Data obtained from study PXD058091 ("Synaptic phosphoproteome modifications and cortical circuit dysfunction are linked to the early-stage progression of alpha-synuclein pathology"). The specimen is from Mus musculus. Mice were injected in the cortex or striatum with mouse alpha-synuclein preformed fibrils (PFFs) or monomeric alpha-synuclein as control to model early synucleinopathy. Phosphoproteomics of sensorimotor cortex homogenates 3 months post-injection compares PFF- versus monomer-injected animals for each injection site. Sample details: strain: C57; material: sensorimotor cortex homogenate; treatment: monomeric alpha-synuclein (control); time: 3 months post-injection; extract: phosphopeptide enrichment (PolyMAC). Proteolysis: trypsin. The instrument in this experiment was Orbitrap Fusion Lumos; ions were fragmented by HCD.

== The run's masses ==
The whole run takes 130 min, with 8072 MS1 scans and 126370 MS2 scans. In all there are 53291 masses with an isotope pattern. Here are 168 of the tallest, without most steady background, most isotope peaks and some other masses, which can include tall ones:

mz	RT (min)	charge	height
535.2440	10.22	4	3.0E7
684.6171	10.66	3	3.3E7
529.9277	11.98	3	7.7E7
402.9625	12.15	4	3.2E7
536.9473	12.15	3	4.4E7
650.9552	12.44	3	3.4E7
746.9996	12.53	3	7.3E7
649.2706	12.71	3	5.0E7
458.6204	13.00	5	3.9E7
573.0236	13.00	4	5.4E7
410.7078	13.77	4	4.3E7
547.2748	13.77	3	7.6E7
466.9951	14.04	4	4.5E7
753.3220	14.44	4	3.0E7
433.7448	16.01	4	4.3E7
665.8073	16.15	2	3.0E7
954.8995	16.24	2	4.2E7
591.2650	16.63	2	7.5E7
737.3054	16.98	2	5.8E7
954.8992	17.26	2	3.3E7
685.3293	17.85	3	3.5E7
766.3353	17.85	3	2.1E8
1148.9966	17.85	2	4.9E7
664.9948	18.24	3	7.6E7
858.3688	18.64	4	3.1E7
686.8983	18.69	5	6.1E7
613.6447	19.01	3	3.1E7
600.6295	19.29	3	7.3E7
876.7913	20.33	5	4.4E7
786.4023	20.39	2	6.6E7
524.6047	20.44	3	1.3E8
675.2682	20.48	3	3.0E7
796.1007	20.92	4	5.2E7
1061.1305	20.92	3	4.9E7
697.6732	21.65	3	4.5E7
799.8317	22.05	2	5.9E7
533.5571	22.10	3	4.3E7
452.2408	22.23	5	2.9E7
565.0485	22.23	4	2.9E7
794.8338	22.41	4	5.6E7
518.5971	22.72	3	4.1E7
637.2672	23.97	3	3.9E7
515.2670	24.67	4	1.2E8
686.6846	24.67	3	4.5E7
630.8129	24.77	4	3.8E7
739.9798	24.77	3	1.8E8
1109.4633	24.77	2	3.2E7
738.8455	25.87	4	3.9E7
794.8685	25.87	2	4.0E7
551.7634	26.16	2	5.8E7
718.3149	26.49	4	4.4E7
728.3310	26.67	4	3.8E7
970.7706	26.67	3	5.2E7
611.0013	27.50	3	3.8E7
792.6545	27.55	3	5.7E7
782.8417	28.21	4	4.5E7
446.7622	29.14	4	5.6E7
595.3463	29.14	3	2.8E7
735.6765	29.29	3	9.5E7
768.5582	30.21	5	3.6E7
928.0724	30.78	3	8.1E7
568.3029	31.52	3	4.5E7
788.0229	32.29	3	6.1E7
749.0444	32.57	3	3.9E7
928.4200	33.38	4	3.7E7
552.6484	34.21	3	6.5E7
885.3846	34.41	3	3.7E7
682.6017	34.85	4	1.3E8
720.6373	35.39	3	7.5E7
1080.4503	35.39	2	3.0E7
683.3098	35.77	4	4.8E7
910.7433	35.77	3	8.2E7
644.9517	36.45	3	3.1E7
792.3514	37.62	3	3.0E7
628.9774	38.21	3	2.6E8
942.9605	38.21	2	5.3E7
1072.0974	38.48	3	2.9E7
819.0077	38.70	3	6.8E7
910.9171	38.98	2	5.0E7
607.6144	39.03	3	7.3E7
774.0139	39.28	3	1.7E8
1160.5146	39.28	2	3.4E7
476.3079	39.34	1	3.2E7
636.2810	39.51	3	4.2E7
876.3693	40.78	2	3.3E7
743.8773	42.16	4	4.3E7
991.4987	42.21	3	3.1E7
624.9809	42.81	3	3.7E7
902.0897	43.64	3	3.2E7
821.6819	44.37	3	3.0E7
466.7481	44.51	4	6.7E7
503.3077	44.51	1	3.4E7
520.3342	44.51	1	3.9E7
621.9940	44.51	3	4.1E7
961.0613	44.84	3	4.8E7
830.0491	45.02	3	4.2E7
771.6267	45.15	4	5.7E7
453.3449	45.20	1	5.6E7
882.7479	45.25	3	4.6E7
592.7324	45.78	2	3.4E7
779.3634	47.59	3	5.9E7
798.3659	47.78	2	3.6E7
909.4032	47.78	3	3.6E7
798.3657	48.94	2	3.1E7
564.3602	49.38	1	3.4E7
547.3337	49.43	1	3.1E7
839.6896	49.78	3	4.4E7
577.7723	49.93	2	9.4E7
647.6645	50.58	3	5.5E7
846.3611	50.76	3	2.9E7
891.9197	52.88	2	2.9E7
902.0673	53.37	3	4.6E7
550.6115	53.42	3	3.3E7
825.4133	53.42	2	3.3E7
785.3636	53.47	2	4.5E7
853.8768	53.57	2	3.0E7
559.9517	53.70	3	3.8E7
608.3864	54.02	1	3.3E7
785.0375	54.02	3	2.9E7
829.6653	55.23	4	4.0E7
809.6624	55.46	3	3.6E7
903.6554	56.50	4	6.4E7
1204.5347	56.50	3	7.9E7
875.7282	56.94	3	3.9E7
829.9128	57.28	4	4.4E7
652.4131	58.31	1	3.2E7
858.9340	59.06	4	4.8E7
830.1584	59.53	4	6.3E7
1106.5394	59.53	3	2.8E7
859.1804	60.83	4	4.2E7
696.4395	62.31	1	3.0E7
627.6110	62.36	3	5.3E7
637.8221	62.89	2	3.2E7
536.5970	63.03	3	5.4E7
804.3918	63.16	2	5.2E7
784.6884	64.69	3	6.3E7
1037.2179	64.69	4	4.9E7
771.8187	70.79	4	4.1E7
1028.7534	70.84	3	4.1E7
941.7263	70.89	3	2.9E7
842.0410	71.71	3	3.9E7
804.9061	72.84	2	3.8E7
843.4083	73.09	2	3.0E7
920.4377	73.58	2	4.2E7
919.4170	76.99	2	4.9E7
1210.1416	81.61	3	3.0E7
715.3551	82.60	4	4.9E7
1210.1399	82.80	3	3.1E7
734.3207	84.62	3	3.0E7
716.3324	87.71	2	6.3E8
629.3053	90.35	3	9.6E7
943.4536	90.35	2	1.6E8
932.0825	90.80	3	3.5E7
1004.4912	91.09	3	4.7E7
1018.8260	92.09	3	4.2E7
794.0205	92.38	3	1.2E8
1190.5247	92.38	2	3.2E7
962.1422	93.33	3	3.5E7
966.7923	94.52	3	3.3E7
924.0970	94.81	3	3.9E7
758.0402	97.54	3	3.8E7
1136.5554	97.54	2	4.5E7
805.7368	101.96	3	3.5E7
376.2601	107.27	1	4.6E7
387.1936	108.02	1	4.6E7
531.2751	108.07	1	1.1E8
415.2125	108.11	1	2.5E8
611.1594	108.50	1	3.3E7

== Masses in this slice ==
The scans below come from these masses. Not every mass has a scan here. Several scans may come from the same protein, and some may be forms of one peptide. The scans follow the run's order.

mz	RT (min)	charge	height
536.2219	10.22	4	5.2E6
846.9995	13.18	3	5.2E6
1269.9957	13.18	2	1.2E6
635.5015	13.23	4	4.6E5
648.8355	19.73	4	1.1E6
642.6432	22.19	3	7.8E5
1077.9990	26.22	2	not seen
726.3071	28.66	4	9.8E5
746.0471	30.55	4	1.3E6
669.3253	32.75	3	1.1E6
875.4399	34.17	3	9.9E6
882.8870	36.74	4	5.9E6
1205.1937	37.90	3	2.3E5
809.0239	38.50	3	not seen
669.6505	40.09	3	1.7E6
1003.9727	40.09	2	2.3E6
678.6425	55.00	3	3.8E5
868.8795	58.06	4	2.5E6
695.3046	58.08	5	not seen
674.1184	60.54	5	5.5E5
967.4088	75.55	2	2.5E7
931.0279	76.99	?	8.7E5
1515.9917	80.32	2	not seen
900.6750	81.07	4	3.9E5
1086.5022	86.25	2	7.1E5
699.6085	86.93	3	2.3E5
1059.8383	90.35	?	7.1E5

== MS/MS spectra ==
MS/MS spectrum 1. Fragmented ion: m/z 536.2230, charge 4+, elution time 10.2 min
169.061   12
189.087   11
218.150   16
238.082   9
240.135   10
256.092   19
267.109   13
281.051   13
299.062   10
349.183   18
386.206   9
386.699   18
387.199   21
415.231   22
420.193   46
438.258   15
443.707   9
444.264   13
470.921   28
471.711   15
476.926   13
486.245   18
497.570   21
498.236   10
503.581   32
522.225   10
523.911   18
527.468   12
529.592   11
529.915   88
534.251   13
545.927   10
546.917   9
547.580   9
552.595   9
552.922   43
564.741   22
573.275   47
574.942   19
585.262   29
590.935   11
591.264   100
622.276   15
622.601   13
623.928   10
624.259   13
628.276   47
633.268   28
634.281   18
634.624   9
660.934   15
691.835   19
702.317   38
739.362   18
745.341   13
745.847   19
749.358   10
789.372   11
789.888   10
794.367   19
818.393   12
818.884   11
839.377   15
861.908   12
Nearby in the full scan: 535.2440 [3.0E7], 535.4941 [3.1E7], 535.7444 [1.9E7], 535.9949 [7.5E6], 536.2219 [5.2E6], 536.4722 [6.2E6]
Likeliest peptide: GSEDS[Phospho]PPKHSSNHESHSSR
Est. probability: 0.50
Lower-ranked matches: GS[Phospho]EDSPPKHSSNHESHSSR, probability 0.20; GSEDSPPKHS[Phospho]SNHESHSSR, probability 0.10; GSEDSPPKHSS[Phospho]NHESHSSR, probability 0.05
Too few site-determining ions to place the modification firmly.
Fragment assignments for the leading candidate:
349.183,y3
486.245,y4
573.275,y5
702.317,y6
839.377,y7
420.193,y7 2+
624.259,y11-NH3 2+
256.092,b3-H2O

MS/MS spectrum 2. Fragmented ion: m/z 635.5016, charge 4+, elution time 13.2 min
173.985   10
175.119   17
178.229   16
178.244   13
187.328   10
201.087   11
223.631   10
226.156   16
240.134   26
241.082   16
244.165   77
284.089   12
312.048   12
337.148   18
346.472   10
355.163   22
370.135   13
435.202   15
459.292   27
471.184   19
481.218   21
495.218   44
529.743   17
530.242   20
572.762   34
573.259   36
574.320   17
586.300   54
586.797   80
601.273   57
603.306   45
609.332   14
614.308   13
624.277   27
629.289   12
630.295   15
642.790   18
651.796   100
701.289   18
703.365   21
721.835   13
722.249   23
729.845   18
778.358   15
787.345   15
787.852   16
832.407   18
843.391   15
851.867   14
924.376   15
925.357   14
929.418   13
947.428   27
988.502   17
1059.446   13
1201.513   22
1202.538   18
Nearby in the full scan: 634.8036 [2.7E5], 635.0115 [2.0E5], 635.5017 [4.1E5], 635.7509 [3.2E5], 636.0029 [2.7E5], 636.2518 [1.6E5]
Likeliest peptide: QKS[Phospho]DAEEDGVTGS[Phospho]QDEEDSKPK
Est. probability: 0.98
Lower-ranked matches: none found
Fragment assignments:
244.165,y2
459.292,y4
574.320,y5
703.365,y6
832.407,y7
947.428,y8
370.135,b6 2+
226.156,y2-H2O
929.418,y8-H2O
529.743,y9-NH3 2+
572.762,y10-H3PO4 2+
1201.513,y11-H3PO4
601.273,y11-H3PO4 2+
651.796,y12-H3PO4 2+
729.845,y14-H3PO4 2+
787.345,y15-H3PO4 2+
851.867,y16-H3PO4 2+
240.134,b2-NH3
722.249,b6-NH3
201.087,internal AE
530.242,y9-NH3 2+ M+1
573.259,y10-H3PO4 2+ M+1
787.852,y15-H3PO4 2+ M+1

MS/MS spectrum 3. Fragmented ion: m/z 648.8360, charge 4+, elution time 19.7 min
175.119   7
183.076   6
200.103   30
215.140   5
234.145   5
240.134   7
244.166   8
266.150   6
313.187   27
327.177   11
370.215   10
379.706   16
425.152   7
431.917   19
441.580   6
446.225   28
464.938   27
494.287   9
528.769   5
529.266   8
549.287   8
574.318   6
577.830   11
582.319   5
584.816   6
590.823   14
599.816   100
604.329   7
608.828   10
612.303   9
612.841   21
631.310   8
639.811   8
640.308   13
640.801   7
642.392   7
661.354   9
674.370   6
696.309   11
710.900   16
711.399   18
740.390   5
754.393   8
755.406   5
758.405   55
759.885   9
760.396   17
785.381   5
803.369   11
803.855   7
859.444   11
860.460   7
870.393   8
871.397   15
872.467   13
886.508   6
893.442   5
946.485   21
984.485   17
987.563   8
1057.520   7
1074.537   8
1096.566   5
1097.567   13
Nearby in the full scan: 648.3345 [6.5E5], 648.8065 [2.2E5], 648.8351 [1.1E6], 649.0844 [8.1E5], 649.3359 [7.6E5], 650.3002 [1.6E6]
Likeliest peptide: KKEQKPFTPAS[Phospho]PVQSTPSKPSDK
Est. probability: 0.99
Lower-ranked matches: none found
Fragment assignments:
446.225,y4
574.318,y5
661.354,y6
758.405,y7
379.706,y7 2+
859.444,y8
946.485,y9
1074.537,y10
803.369,y15 2+
642.392,b5
886.508,b7
987.563,b8
494.287,b8 2+
759.885,b13 2+
612.303,b16 3+
740.390,y7-H2O
1057.520,y10-NH3
528.769,y10-H2O 2+
529.266,y10-NH3 2+
754.393,y15-H3PO4 2+
313.187,b5-NH3 2+
612.841,b11-H3PO4 2+
710.900,b13-H3PO4 2+
711.399,b13-H3PO4 2+ M+1

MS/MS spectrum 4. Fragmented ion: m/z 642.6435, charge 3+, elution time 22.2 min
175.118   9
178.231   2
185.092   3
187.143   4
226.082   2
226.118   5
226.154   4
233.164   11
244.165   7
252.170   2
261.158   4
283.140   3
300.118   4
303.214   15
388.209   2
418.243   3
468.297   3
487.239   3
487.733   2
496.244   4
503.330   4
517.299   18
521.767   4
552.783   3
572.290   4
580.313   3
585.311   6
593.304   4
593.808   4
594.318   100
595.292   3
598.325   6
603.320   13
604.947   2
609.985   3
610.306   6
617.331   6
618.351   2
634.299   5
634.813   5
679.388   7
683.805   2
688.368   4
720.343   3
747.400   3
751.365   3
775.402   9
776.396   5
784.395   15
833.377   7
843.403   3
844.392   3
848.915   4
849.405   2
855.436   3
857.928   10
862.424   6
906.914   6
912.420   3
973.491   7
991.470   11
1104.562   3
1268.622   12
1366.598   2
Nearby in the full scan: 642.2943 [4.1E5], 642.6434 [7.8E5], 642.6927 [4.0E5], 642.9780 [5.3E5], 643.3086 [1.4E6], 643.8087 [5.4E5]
Likeliest peptide: IFGNKPES[Phospho]PTSAAQDKR
Est. probability: 0.98
Lower-ranked matches: none found
Fragment assignments:
175.118,y1
303.214,y2
418.243,y3
617.331,y5
688.368,y6
775.402,y7
388.209,y7 2+
973.491,y9
1366.598,y12
683.805,y12 2+
833.377,y15 2+
906.914,y16 2+
604.947,y16 3+
261.158,b2
521.767,y10-H3PO4 2+
1268.622,y12-H3PO4
634.813,y12-H3PO4 2+
784.395,y15-H3PO4 2+
857.928,y16-H3PO4 2+
855.436,b8-H3PO4
233.164,a2
609.985,prec-H3PO4 3+

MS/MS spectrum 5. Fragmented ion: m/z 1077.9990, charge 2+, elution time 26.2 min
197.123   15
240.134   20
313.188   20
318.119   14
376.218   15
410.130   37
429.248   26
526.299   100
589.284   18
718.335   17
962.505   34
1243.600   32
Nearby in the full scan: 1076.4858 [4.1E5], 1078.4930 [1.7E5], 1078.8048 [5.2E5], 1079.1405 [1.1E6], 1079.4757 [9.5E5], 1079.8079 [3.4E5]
Likeliest peptide: SLAASGAQQPDS[Phospho]PGGPQPPGQK
Est. probability: 0.60
Lower-ranked matches: none found
Fragment assignments:
429.248,y4
526.299,y5
962.505,y10
1243.600,y13-H3PO4

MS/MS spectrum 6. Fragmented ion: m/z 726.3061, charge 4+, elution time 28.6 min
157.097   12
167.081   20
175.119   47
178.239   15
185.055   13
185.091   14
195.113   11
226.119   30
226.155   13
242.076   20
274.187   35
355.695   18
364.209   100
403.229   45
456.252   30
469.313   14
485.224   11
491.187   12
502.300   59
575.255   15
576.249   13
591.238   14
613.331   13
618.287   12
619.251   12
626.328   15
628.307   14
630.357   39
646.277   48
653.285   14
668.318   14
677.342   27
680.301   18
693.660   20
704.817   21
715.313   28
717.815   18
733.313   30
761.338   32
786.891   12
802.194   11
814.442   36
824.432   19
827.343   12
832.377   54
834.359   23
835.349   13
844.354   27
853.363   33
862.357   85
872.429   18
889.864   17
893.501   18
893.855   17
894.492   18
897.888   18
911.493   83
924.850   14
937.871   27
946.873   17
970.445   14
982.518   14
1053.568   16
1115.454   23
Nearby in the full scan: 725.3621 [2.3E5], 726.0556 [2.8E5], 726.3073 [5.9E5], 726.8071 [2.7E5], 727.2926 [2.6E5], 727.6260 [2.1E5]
Likeliest peptide: SRDESASETST[Phospho]PSEHS[Phospho]AAPSPQVEVR as its M+1 isotope
Est. probability: 0.35
Lower-ranked matches: SRDESASETST[Phospho]PS[Phospho]EHSAAPSPQVEVR as its M+1 isotope, probability 0.25; SRDESASETS[Phospho]TPSEHS[Phospho]AAPSPQVEVR as its M+1 isotope, probability 0.10; SRDESASETS[Phospho]TPS[Phospho]EHSAAPSPQVEVR as its M+1 isotope, probability 0.10
Too few site-determining ions to place the modification firmly.
Fragment assignments for the leading candidate:
175.119,y1
274.187,y2
403.229,y3
502.300,y4
630.357,y5
364.209,y6 2+
814.442,y7
911.493,y8
456.252,y8 2+
1053.568,y10
646.277,b6
733.313,b7
862.357,b8
613.331,y5-NH3
355.695,y6-NH3 2+
786.891,y15-H3PO4 2+
844.354,b8-H2O
946.873,b18-H3PO4 2+
618.287,a6
834.359,a8
157.097,internal PS-CO
167.081,internal PS-H2O
185.091,internal PS
226.119,internal PQ

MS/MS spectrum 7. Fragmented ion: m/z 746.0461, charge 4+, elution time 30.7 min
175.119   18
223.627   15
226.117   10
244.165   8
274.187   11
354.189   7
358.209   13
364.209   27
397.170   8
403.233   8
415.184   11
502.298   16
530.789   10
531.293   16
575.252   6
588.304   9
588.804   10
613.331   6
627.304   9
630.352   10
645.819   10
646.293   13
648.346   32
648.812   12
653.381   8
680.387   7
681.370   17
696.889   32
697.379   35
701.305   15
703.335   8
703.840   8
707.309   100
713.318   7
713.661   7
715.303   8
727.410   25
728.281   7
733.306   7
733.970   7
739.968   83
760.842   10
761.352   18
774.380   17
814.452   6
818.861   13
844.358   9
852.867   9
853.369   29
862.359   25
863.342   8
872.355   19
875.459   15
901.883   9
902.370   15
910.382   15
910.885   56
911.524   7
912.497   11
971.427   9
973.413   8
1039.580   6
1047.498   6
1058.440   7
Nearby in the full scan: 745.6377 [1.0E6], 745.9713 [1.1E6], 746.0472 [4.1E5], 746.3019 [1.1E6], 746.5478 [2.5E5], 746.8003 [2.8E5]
Likeliest peptide: SRDESASETS[Phospho]T[Phospho]PSEHS[Phospho]AAPSPQVEVR
Est. probability: 0.15
Lower-ranked matches: SRDESASETST[Phospho]PS[Phospho]EHS[Phospho]AAPSPQVEVR, probability 0.15; SRDESASETS[Phospho]T[Phospho]PS[Phospho]EHSAAPSPQVEVR, probability 0.10; SRDESASET[Phospho]ST[Phospho]PSEHS[Phospho]AAPSPQVEVR, probability 0.05
Too few site-determining ions to place the modification firmly.
Fragment assignments for the leading candidate:
175.119,y1
274.187,y2
403.233,y3
502.298,y4
630.352,y5
727.410,y6
364.209,y6 2+
814.452,y7
575.252,b5
733.306,b7
862.359,b8
613.331,y5-NH3
715.303,b7-H2O
844.358,b8-H2O

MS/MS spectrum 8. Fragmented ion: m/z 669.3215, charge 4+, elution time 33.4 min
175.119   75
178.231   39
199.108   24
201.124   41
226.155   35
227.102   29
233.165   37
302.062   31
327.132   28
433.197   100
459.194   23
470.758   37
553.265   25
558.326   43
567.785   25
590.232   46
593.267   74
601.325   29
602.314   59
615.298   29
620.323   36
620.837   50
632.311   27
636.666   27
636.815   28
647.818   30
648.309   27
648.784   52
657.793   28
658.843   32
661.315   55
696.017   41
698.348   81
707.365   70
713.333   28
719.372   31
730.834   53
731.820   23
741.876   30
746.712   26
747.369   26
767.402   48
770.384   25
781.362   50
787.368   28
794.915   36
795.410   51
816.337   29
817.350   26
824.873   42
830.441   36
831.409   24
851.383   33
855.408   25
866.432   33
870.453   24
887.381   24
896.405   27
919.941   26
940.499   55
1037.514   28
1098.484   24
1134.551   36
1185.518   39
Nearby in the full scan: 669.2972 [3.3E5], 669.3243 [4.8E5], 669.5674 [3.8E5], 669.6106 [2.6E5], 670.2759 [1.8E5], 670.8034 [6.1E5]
Likeliest peptide: M[Oxidation]PMVDPEAQAPTKQPPKSS[Phospho]PNTVK
Est. probability: 0.60
Lower-ranked matches: M[Oxidation]PMVDPEAQAPTKQPPKS[Phospho]SPNTVK, probability 0.15; MPM[Oxidation]VDPEAQAPTKQPPKS[Phospho]SPNTVK, probability 0.15
Too few site-determining ions to place the modification firmly.
Fragment assignments for the leading candidate:
558.326,y5
1037.514,y9
1134.551,y10
567.785,y10 2+
794.915,y14 2+
830.441,y15 2+
620.323,y17 3+
590.232,b5
816.337,b7
887.381,b8
1098.484,b20-H2O 2+
795.410,y14 2+ M+1

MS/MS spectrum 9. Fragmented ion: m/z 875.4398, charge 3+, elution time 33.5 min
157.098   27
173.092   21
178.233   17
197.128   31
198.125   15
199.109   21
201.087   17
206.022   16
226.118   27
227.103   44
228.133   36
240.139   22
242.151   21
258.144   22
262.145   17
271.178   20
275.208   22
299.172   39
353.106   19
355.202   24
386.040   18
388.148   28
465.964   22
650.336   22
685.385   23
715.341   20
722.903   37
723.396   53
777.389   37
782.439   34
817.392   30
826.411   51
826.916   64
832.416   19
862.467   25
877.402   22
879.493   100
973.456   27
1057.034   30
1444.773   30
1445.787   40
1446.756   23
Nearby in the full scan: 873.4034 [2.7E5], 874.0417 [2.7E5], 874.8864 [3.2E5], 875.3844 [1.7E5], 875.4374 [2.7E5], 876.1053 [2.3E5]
Likeliest peptide: AAVGVTGNDITT[Phospho]PPNKEPPPSPEKK
Est. probability: 0.55
Lower-ranked matches: AAVGVT[Phospho]GNDITTPPNKEPPPSPEKK, probability 0.20; AAVGVTGNDIT[Phospho]TPPNKEPPPSPEKK, probability 0.15
Too few site-determining ions to place the modification firmly.
Fragment assignments for the leading candidate:
275.208,y2
685.385,y6
782.439,y7
879.493,y8
1444.773,y13
722.903,y13 2+
242.151,b3
299.172,b4
862.467,y8-NH3
271.178,a4
228.133,internal AVG
258.144,internal GVT
388.148,internal TGND
1445.787,y13 M+1

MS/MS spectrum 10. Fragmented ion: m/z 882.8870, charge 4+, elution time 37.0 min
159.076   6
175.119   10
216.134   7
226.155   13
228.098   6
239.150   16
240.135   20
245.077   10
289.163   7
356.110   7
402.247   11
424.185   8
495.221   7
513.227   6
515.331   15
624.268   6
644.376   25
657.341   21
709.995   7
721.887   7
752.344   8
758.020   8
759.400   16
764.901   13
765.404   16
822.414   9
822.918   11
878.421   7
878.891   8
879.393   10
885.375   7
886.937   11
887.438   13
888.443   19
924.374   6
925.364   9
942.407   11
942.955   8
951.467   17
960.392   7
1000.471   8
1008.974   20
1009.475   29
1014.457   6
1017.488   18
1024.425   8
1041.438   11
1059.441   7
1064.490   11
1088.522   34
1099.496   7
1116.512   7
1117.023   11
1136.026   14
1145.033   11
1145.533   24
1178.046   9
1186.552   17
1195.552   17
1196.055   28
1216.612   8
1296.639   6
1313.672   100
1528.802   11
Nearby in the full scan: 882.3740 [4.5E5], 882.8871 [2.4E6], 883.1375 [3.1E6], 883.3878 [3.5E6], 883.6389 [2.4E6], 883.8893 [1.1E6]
Likeliest peptide: QKSDAEEDGVT[Phospho]GSQDEEDSKPKAEEDEILNR
Est. probability: 0.45
Lower-ranked matches: QKSDAEEDGVTGS[Phospho]QDEEDSKPKAEEDEILNR, probability 0.35; QKS[Phospho]DAEEDGVTGSQDEEDSKPKAEEDEILNR, probability 0.20
Too few site-determining ions to place the modification firmly.
Fragment assignments for the leading candidate:
175.119,y1
289.163,y2
402.247,y3
515.331,y4
644.376,y5
759.400,y6
888.443,y7
1017.488,y8
1088.522,y9
1216.612,y10
1313.672,y11
657.341,y11 2+
1528.802,y13
764.901,y13 2+
822.414,y14 2+
886.937,y15 2+
951.467,y16 2+
1008.974,y17 2+
1116.512,y19 2+
1145.033,y20 2+
960.392,b9
1000.471,y8-NH3
1296.639,y11-NH3
878.421,y15-NH3 2+
942.955,y16-NH3 2+
1064.490,y18-NH3 2+
1136.026,y20-H2O 2+
1186.552,y21-H3PO4 2+
239.150,b2-H2O
240.135,b2-NH3
513.227,b5-NH3
1041.438,b10-H2O
216.134,internal KS
226.155,internal KP
245.077,internal ED
765.404,y13 2+ M+1
822.918,y14 2+ M+1
887.438,y15 2+ M+1
1009.475,y17 2+ M+1
1117.023,y19 2+ M+1
1145.533,y20 2+ M+1

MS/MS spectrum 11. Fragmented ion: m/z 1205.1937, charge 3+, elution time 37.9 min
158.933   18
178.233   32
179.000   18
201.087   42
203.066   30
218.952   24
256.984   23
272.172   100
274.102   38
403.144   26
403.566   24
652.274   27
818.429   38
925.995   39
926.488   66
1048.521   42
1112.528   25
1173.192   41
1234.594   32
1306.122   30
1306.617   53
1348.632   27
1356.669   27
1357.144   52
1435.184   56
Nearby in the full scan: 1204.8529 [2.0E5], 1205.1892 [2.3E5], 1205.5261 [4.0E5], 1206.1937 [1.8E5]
Likeliest peptide: SDAEEDGVTGSQDEEDSKPKAEEDEILNRS[Phospho]PR as its M+1 isotope
Est. probability: 0.85
Lower-ranked matches: none found
Fragment assignments:
272.172,y2
203.066,b2
274.102,b3
403.144,b4
818.429,y14-H3PO4 2+
925.995,y16-H3PO4 2+
1112.528,y19-H3PO4 2+
1306.122,y23-H3PO4 2+
1306.617,y23-H3PO4 2+ M+1

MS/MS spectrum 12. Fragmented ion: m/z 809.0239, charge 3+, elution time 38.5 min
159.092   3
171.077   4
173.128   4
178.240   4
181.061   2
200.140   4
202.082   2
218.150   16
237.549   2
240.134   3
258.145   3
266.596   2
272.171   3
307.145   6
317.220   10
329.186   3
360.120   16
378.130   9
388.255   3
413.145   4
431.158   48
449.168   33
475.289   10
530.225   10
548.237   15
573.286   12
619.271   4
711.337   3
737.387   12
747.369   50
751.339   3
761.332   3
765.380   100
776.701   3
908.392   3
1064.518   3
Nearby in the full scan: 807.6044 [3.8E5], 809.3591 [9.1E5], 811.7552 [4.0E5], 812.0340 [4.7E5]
Likeliest peptide: unknown

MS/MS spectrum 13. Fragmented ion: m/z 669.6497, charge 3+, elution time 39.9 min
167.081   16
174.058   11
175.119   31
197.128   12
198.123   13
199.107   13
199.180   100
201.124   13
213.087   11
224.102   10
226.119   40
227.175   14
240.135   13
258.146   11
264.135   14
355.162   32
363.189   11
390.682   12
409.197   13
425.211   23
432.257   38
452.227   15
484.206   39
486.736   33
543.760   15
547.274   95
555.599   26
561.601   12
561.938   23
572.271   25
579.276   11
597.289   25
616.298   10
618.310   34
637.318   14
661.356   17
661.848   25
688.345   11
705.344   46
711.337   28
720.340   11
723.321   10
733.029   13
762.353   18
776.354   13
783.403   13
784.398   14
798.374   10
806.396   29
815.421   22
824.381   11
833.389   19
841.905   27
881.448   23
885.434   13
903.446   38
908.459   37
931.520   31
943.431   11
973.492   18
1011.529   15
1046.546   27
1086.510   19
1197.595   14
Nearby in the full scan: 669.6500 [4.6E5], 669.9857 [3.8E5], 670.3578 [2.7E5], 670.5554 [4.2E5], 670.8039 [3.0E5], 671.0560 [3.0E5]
Likeliest peptide: IIPQEELNS[Phospho]PTSAPSSEK
Est. probability: 0.99
Lower-ranked matches: none found
Fragment assignments:
363.189,y3
547.274,y5
618.310,y6
705.344,y7
806.396,y8
903.446,y9
452.227,y9 2+
227.175,b2
258.146,y2-H2O
885.434,y9-H2O
486.736,y10-H3PO4 2+
1086.510,y11-H3PO4
543.760,y11-H3PO4 2+
841.905,y16-H3PO4 2+
199.180,a2
355.162,internal PQE
484.206,internal PQEE
597.289,internal PQEEL
711.337,internal PQEELN

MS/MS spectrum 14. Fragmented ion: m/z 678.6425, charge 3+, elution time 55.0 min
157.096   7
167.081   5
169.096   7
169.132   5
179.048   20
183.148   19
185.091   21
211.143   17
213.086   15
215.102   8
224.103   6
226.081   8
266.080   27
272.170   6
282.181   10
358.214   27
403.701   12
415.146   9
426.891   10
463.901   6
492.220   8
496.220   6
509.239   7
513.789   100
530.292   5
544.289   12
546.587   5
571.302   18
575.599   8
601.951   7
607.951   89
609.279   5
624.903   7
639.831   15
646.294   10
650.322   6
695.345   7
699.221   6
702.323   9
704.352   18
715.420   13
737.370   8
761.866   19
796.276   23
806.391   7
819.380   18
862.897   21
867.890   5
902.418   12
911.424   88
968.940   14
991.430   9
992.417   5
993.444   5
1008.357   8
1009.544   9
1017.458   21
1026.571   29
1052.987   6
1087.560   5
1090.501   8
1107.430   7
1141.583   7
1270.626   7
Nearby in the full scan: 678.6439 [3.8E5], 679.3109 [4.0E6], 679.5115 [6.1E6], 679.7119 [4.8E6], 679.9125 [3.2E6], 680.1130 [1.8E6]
Likeliest peptide: PDPSDDEHDPVDSISRPR
Est. probability: 0.99
Lower-ranked matches: none found
Fragment assignments:
272.170,y2
715.420,y6
358.214,y6 2+
1026.571,y9
513.789,y9 2+
571.302,y10 2+
639.831,y11 2+
704.352,y12 2+
761.866,y13 2+
819.380,y14 2+
862.897,y15 2+
575.599,y15 3+
911.424,y16 2+
607.951,y16 3+
968.940,y17 2+
646.294,y17 3+
213.086,b2
1008.357,b9
1009.544,y9-NH3
695.345,y12-H2O 2+
902.418,y16-H2O 2+
185.091,a2
1017.458,prec 2+
215.102,internal VD
415.146,internal DPSD

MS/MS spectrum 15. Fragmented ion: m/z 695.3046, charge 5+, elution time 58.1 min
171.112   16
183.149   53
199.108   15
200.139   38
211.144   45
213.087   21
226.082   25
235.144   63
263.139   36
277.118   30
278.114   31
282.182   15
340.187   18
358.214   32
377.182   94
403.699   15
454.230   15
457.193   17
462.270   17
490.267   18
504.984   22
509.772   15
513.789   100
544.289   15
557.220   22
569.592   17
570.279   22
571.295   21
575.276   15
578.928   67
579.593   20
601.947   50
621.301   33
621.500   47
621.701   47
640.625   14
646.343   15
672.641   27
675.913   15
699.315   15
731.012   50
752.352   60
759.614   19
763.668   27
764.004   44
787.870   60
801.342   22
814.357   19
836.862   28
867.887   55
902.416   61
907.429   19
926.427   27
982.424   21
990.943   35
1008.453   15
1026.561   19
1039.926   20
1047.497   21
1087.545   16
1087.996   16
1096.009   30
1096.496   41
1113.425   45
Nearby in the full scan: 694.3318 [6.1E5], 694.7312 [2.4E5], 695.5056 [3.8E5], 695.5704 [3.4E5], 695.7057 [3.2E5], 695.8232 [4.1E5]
Likeliest peptide: SSS[Phospho]PTSHWKPLAPDPS[Phospho]DDEHDPVDSISRPR
Est. probability: 0.30
Lower-ranked matches: SS[Phospho]SPTSHWKPLAPDPS[Phospho]DDEHDPVDSISRPR, probability 0.10; SSSPTS[Phospho]HWKPLAPDPS[Phospho]DDEHDPVDSISRPR, probability 0.10; S[Phospho]SSPTSHWKPLAPDPS[Phospho]DDEHDPVDSISRPR, probability 0.05
Too few site-determining ions to place the modification firmly.
Fragment assignments for the leading candidate:
358.214,y6 2+
1026.561,y9
513.789,y9 2+
571.295,y10 2+
902.416,y16-H3PO4 2+
1008.453,y18-H3PO4 2+

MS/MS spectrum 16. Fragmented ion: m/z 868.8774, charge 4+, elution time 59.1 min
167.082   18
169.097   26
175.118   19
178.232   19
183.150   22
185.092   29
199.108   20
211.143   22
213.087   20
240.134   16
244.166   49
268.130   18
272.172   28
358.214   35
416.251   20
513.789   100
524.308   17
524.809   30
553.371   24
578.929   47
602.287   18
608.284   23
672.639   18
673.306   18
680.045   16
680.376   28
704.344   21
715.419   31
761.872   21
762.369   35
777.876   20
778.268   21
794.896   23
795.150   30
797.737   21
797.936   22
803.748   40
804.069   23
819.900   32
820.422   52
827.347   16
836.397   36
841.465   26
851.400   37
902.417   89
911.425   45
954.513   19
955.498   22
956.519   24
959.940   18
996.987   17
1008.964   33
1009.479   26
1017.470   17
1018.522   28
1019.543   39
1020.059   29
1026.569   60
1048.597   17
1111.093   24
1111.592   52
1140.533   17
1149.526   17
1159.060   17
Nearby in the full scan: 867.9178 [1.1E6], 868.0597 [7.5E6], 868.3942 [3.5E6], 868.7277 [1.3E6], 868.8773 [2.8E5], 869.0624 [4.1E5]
Likeliest peptide: SS[Phospho]S[Phospho]PTSHWKPLAPDPSDDEHDPVDSISRPR
Est. probability: 0.25
Lower-ranked matches: S[Phospho]SS[Phospho]PTSHWKPLAPDPSDDEHDPVDSISRPR, probability 0.15; SSS[Phospho]PTS[Phospho]HWKPLAPDPSDDEHDPVDSISRPR, probability 0.15; SSS[Phospho]PT[Phospho]SHWKPLAPDPSDDEHDPVDSISRPR, probability 0.10
Too few site-determining ions to place the modification firmly.
Fragment assignments for the leading candidate:
175.118,y1
272.172,y2
715.419,y6
358.214,y6 2+
1026.569,y9
513.789,y9 2+
704.344,y12 2+
761.872,y13 2+
911.425,y16 2+
1017.470,y18 2+
902.417,y16-H2O 2+
959.940,y17-H2O 2+
1008.964,y18-NH3 2+
1149.526,y21-NH3 2+
762.369,y13 2+ M+1

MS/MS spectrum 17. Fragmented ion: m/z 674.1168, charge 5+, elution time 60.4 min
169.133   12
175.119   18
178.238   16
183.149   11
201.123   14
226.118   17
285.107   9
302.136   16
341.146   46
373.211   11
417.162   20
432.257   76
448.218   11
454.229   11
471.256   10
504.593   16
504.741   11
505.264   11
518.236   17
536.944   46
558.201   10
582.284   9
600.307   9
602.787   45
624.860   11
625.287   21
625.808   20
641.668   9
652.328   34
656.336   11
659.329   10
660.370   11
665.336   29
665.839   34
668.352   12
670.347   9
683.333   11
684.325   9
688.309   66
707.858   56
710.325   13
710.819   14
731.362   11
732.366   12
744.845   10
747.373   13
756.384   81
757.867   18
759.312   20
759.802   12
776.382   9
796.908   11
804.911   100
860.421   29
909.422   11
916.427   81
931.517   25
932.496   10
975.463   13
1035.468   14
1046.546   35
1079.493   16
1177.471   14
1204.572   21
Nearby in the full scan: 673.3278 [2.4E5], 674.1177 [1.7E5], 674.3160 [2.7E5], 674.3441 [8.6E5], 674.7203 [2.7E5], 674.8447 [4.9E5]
Likeliest peptide: TS[Phospho]PGEERGPWPQDLQPPPLPGHHKDEQEK
Est. probability: 0.65
Lower-ranked matches: T[Phospho]SPGEERGPWPQDLQPPPLPGHHKDEQEK, probability 0.25
Too few site-determining ions to place the modification firmly.
Fragment assignments for the leading candidate:
776.382,y6
1204.572,y10
602.787,y10 2+
659.329,y11 2+
707.858,y12 2+
756.384,y13 2+
504.593,y13 3+
804.911,y14 2+
536.944,y14 3+
1177.471,b10
759.312,b13 2+
448.218,y7-H2O 2+
747.373,y13-H2O 2+
860.421,y15-NH3 2+
1079.493,b10-H3PO4
710.325,b13-H3PO4 2+
341.146,internal PQD
454.229,internal PQDL

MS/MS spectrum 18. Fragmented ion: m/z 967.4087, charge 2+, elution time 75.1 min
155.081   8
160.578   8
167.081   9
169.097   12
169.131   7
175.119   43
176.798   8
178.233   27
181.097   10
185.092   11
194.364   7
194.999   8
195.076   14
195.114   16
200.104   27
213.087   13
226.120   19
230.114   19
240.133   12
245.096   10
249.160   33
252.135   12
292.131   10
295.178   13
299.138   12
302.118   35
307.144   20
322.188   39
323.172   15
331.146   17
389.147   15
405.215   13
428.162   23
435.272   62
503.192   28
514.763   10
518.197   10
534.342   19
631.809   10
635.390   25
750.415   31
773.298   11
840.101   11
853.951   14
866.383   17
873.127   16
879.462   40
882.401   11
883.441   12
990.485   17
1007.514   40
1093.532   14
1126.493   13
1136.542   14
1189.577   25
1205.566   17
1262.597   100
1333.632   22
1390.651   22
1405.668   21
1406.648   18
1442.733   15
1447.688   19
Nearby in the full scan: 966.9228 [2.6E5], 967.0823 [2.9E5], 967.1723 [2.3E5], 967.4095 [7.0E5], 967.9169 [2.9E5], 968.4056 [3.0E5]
Likeliest peptide: [Acetyl]-AMGSGGAGS[Phospho]EQEDTVLFR
Est. probability: 0.99
Lower-ranked matches: none found
Fragment assignments:
175.119,y1
322.188,y2
435.272,y3
534.342,y4
635.390,y5
750.415,y6
879.462,y7
1007.514,y8
245.096,b2
302.118,b3
389.147,b4
503.192,b6
990.485,y8-NH3
1262.597,y11-H3PO4
631.809,y11-H3PO4 2+
1333.632,y12-H3PO4
1390.651,y13-H3PO4
1447.688,y14-H3PO4
428.162,b5-H2O

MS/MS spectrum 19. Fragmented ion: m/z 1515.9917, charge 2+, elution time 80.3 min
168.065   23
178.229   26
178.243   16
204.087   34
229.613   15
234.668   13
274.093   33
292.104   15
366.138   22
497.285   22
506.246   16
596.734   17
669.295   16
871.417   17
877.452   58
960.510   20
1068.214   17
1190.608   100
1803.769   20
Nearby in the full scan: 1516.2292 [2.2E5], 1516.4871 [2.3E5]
Likeliest peptide: no confident match

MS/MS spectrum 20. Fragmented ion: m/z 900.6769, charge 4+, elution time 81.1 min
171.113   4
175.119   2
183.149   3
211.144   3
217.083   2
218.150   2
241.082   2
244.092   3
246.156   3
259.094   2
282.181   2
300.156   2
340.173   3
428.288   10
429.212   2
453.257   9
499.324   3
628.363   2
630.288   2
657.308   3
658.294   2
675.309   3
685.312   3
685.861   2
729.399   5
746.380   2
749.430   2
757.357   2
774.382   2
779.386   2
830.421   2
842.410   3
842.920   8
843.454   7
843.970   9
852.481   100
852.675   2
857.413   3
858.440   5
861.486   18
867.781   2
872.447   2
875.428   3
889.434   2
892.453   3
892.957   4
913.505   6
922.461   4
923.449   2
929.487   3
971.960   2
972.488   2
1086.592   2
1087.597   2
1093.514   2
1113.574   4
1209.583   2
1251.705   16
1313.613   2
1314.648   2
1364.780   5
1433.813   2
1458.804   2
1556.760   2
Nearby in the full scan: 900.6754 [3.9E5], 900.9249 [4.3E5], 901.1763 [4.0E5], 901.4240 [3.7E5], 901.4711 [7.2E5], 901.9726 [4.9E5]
Likeliest peptide: VAEFNNVTPLSEEEVTSVKDMS[Phospho]PSAETEAPLAK
Est. probability: 0.80
Lower-ranked matches: VAEFNNVTPLSEEEVTS[Phospho]VKDMSPSAETEAPLAK, probability 0.05
Too few site-determining ions to place the modification firmly.
Fragment assignments for the leading candidate:
218.150,y2
428.288,y4
499.324,y5
628.363,y6
929.487,y9
1113.574,y11
171.113,b2
300.156,b3
675.309,b6
774.382,b7
875.428,b8
972.488,b9
1556.760,y15-H3PO4
922.461,y18-H3PO4 2+
429.212,b4-H2O
657.308,b6-H2O
658.294,b6-NH3
757.357,b7-NH3
857.413,b8-H2O
746.380,a7

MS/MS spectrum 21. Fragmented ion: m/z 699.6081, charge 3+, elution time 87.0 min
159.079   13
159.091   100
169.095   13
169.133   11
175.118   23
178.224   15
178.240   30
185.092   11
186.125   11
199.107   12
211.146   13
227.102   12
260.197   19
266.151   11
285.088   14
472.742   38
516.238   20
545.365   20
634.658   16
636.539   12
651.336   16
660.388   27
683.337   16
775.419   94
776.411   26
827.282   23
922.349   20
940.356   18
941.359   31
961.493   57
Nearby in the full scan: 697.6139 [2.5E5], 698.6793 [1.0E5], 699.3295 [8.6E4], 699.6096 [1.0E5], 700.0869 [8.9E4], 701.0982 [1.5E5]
Likeliest peptide: GTGQS[Phospho]DDS[Phospho]DIWDDTALIK
Est. probability: 0.65
Lower-ranked matches: GT[Phospho]GQS[Phospho]DDSDIWDDTALIK, probability 0.10; GT[Phospho]GQSDDS[Phospho]DIWDDTALIK, probability 0.10
Too few site-determining ions to place the modification firmly.
Fragment assignments for the leading candidate:
260.197,y2
545.365,y5
660.388,y6
775.419,y7
961.493,y8
941.359,y15 2+
159.079,b2
472.742,y8-NH3 2+
159.091,imm(W)

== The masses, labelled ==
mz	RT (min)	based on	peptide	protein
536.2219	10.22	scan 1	GSEDS[Phospho]PPKHSSNHESHSSR (site uncertain)	Ptdss1
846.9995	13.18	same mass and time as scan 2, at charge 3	QKS[Phospho]DAEEDGVTGS[Phospho]QDEEDSKPK	Canx
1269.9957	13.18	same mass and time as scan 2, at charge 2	QKS[Phospho]DAEEDGVTGS[Phospho]QDEEDSKPK	Canx
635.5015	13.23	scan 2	QKS[Phospho]DAEEDGVTGS[Phospho]QDEEDSKPK	Canx
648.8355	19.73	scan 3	KKEQKPFTPAS[Phospho]PVQSTPSKPSDK	Cast
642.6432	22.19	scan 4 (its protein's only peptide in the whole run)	IFGNKPES[Phospho]PTSAAQDKR	Nphp4 (rests on one peptide)
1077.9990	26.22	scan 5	SLAASGAQQPDS[Phospho]PGGPQPPGQK (uncertain)	Habp4, if the peptide is right
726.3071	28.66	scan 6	SRDESASETST[Phospho]PSEHS[Phospho]AAPSPQVEVR as its M+1 isotope (only a guess)	Myo18a, if the peptide is right
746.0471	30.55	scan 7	SRDESASETS[Phospho]T[Phospho]PSEHS[Phospho]AAPSPQVEVR (only a guess)	Myo18a, if the peptide is right
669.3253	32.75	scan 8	M[Oxidation]PMVDPEAQAPTKQPPKSS[Phospho]PNTVK (site uncertain)	Chrm1
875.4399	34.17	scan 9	AAVGVTGNDITT[Phospho]PPNKEPPPSPEKK (site uncertain)	Map4
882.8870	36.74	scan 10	QKSDAEEDGVT[Phospho]GSQDEEDSKPKAEEDEILNR (site uncertain)	Canx
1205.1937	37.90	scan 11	SDAEEDGVTGSQDEEDSKPKAEEDEILNRS[Phospho]PR as its M+1 isotope	Canx
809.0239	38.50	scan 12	no label	-
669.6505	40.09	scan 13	IIPQEELNS[Phospho]PTSAPSSEK	Magi2
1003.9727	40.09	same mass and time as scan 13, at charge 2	IIPQEELNS[Phospho]PTSAPSSEK	Magi2
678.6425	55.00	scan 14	PDPSDDEHDPVDSISRPR	Myo18a
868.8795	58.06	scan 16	SS[Phospho]S[Phospho]PTSHWKPLAPDPSDDEHDPVDSISRPR (only a guess)	Myo18a, if the peptide is right
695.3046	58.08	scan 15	SSS[Phospho]PTSHWKPLAPDPS[Phospho]DDEHDPVDSISRPR (only a guess)	Myo18a, if the peptide is right
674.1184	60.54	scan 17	TS[Phospho]PGEERGPWPQDLQPPPLPGHHKDEQEK (site uncertain)	Sptb
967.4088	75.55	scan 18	[Acetyl]-AMGSGGAGS[Phospho]EQEDTVLFR	Smn1
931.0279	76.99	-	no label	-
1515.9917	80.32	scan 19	no label	-
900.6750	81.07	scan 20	VAEFNNVTPLSEEEVTSVKDMS[Phospho]PSAETEAPLAK (site uncertain)	Map4
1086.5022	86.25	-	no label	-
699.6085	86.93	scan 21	GTGQS[Phospho]DDS[Phospho]DIWDDTALIK (site uncertain)	Smn1
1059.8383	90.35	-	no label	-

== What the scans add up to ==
- Scans 2, 10 and 11: 3 peptides of Calnexin (Canx, P35564). These scans cover residues 551-584 of its 591 residues.
- Scans 9 and 20: 2 peptides of Microtubule-associated protein 4 (Map4, P27546). These scans cover residues 496-528 and 647-671 of its 1125 residues.
- Scans 18 and 21: 2 peptides of Survival motor neuron protein (Smn1, P97801). These scans cover residues 2-19 and 21-38 of its 288 residues.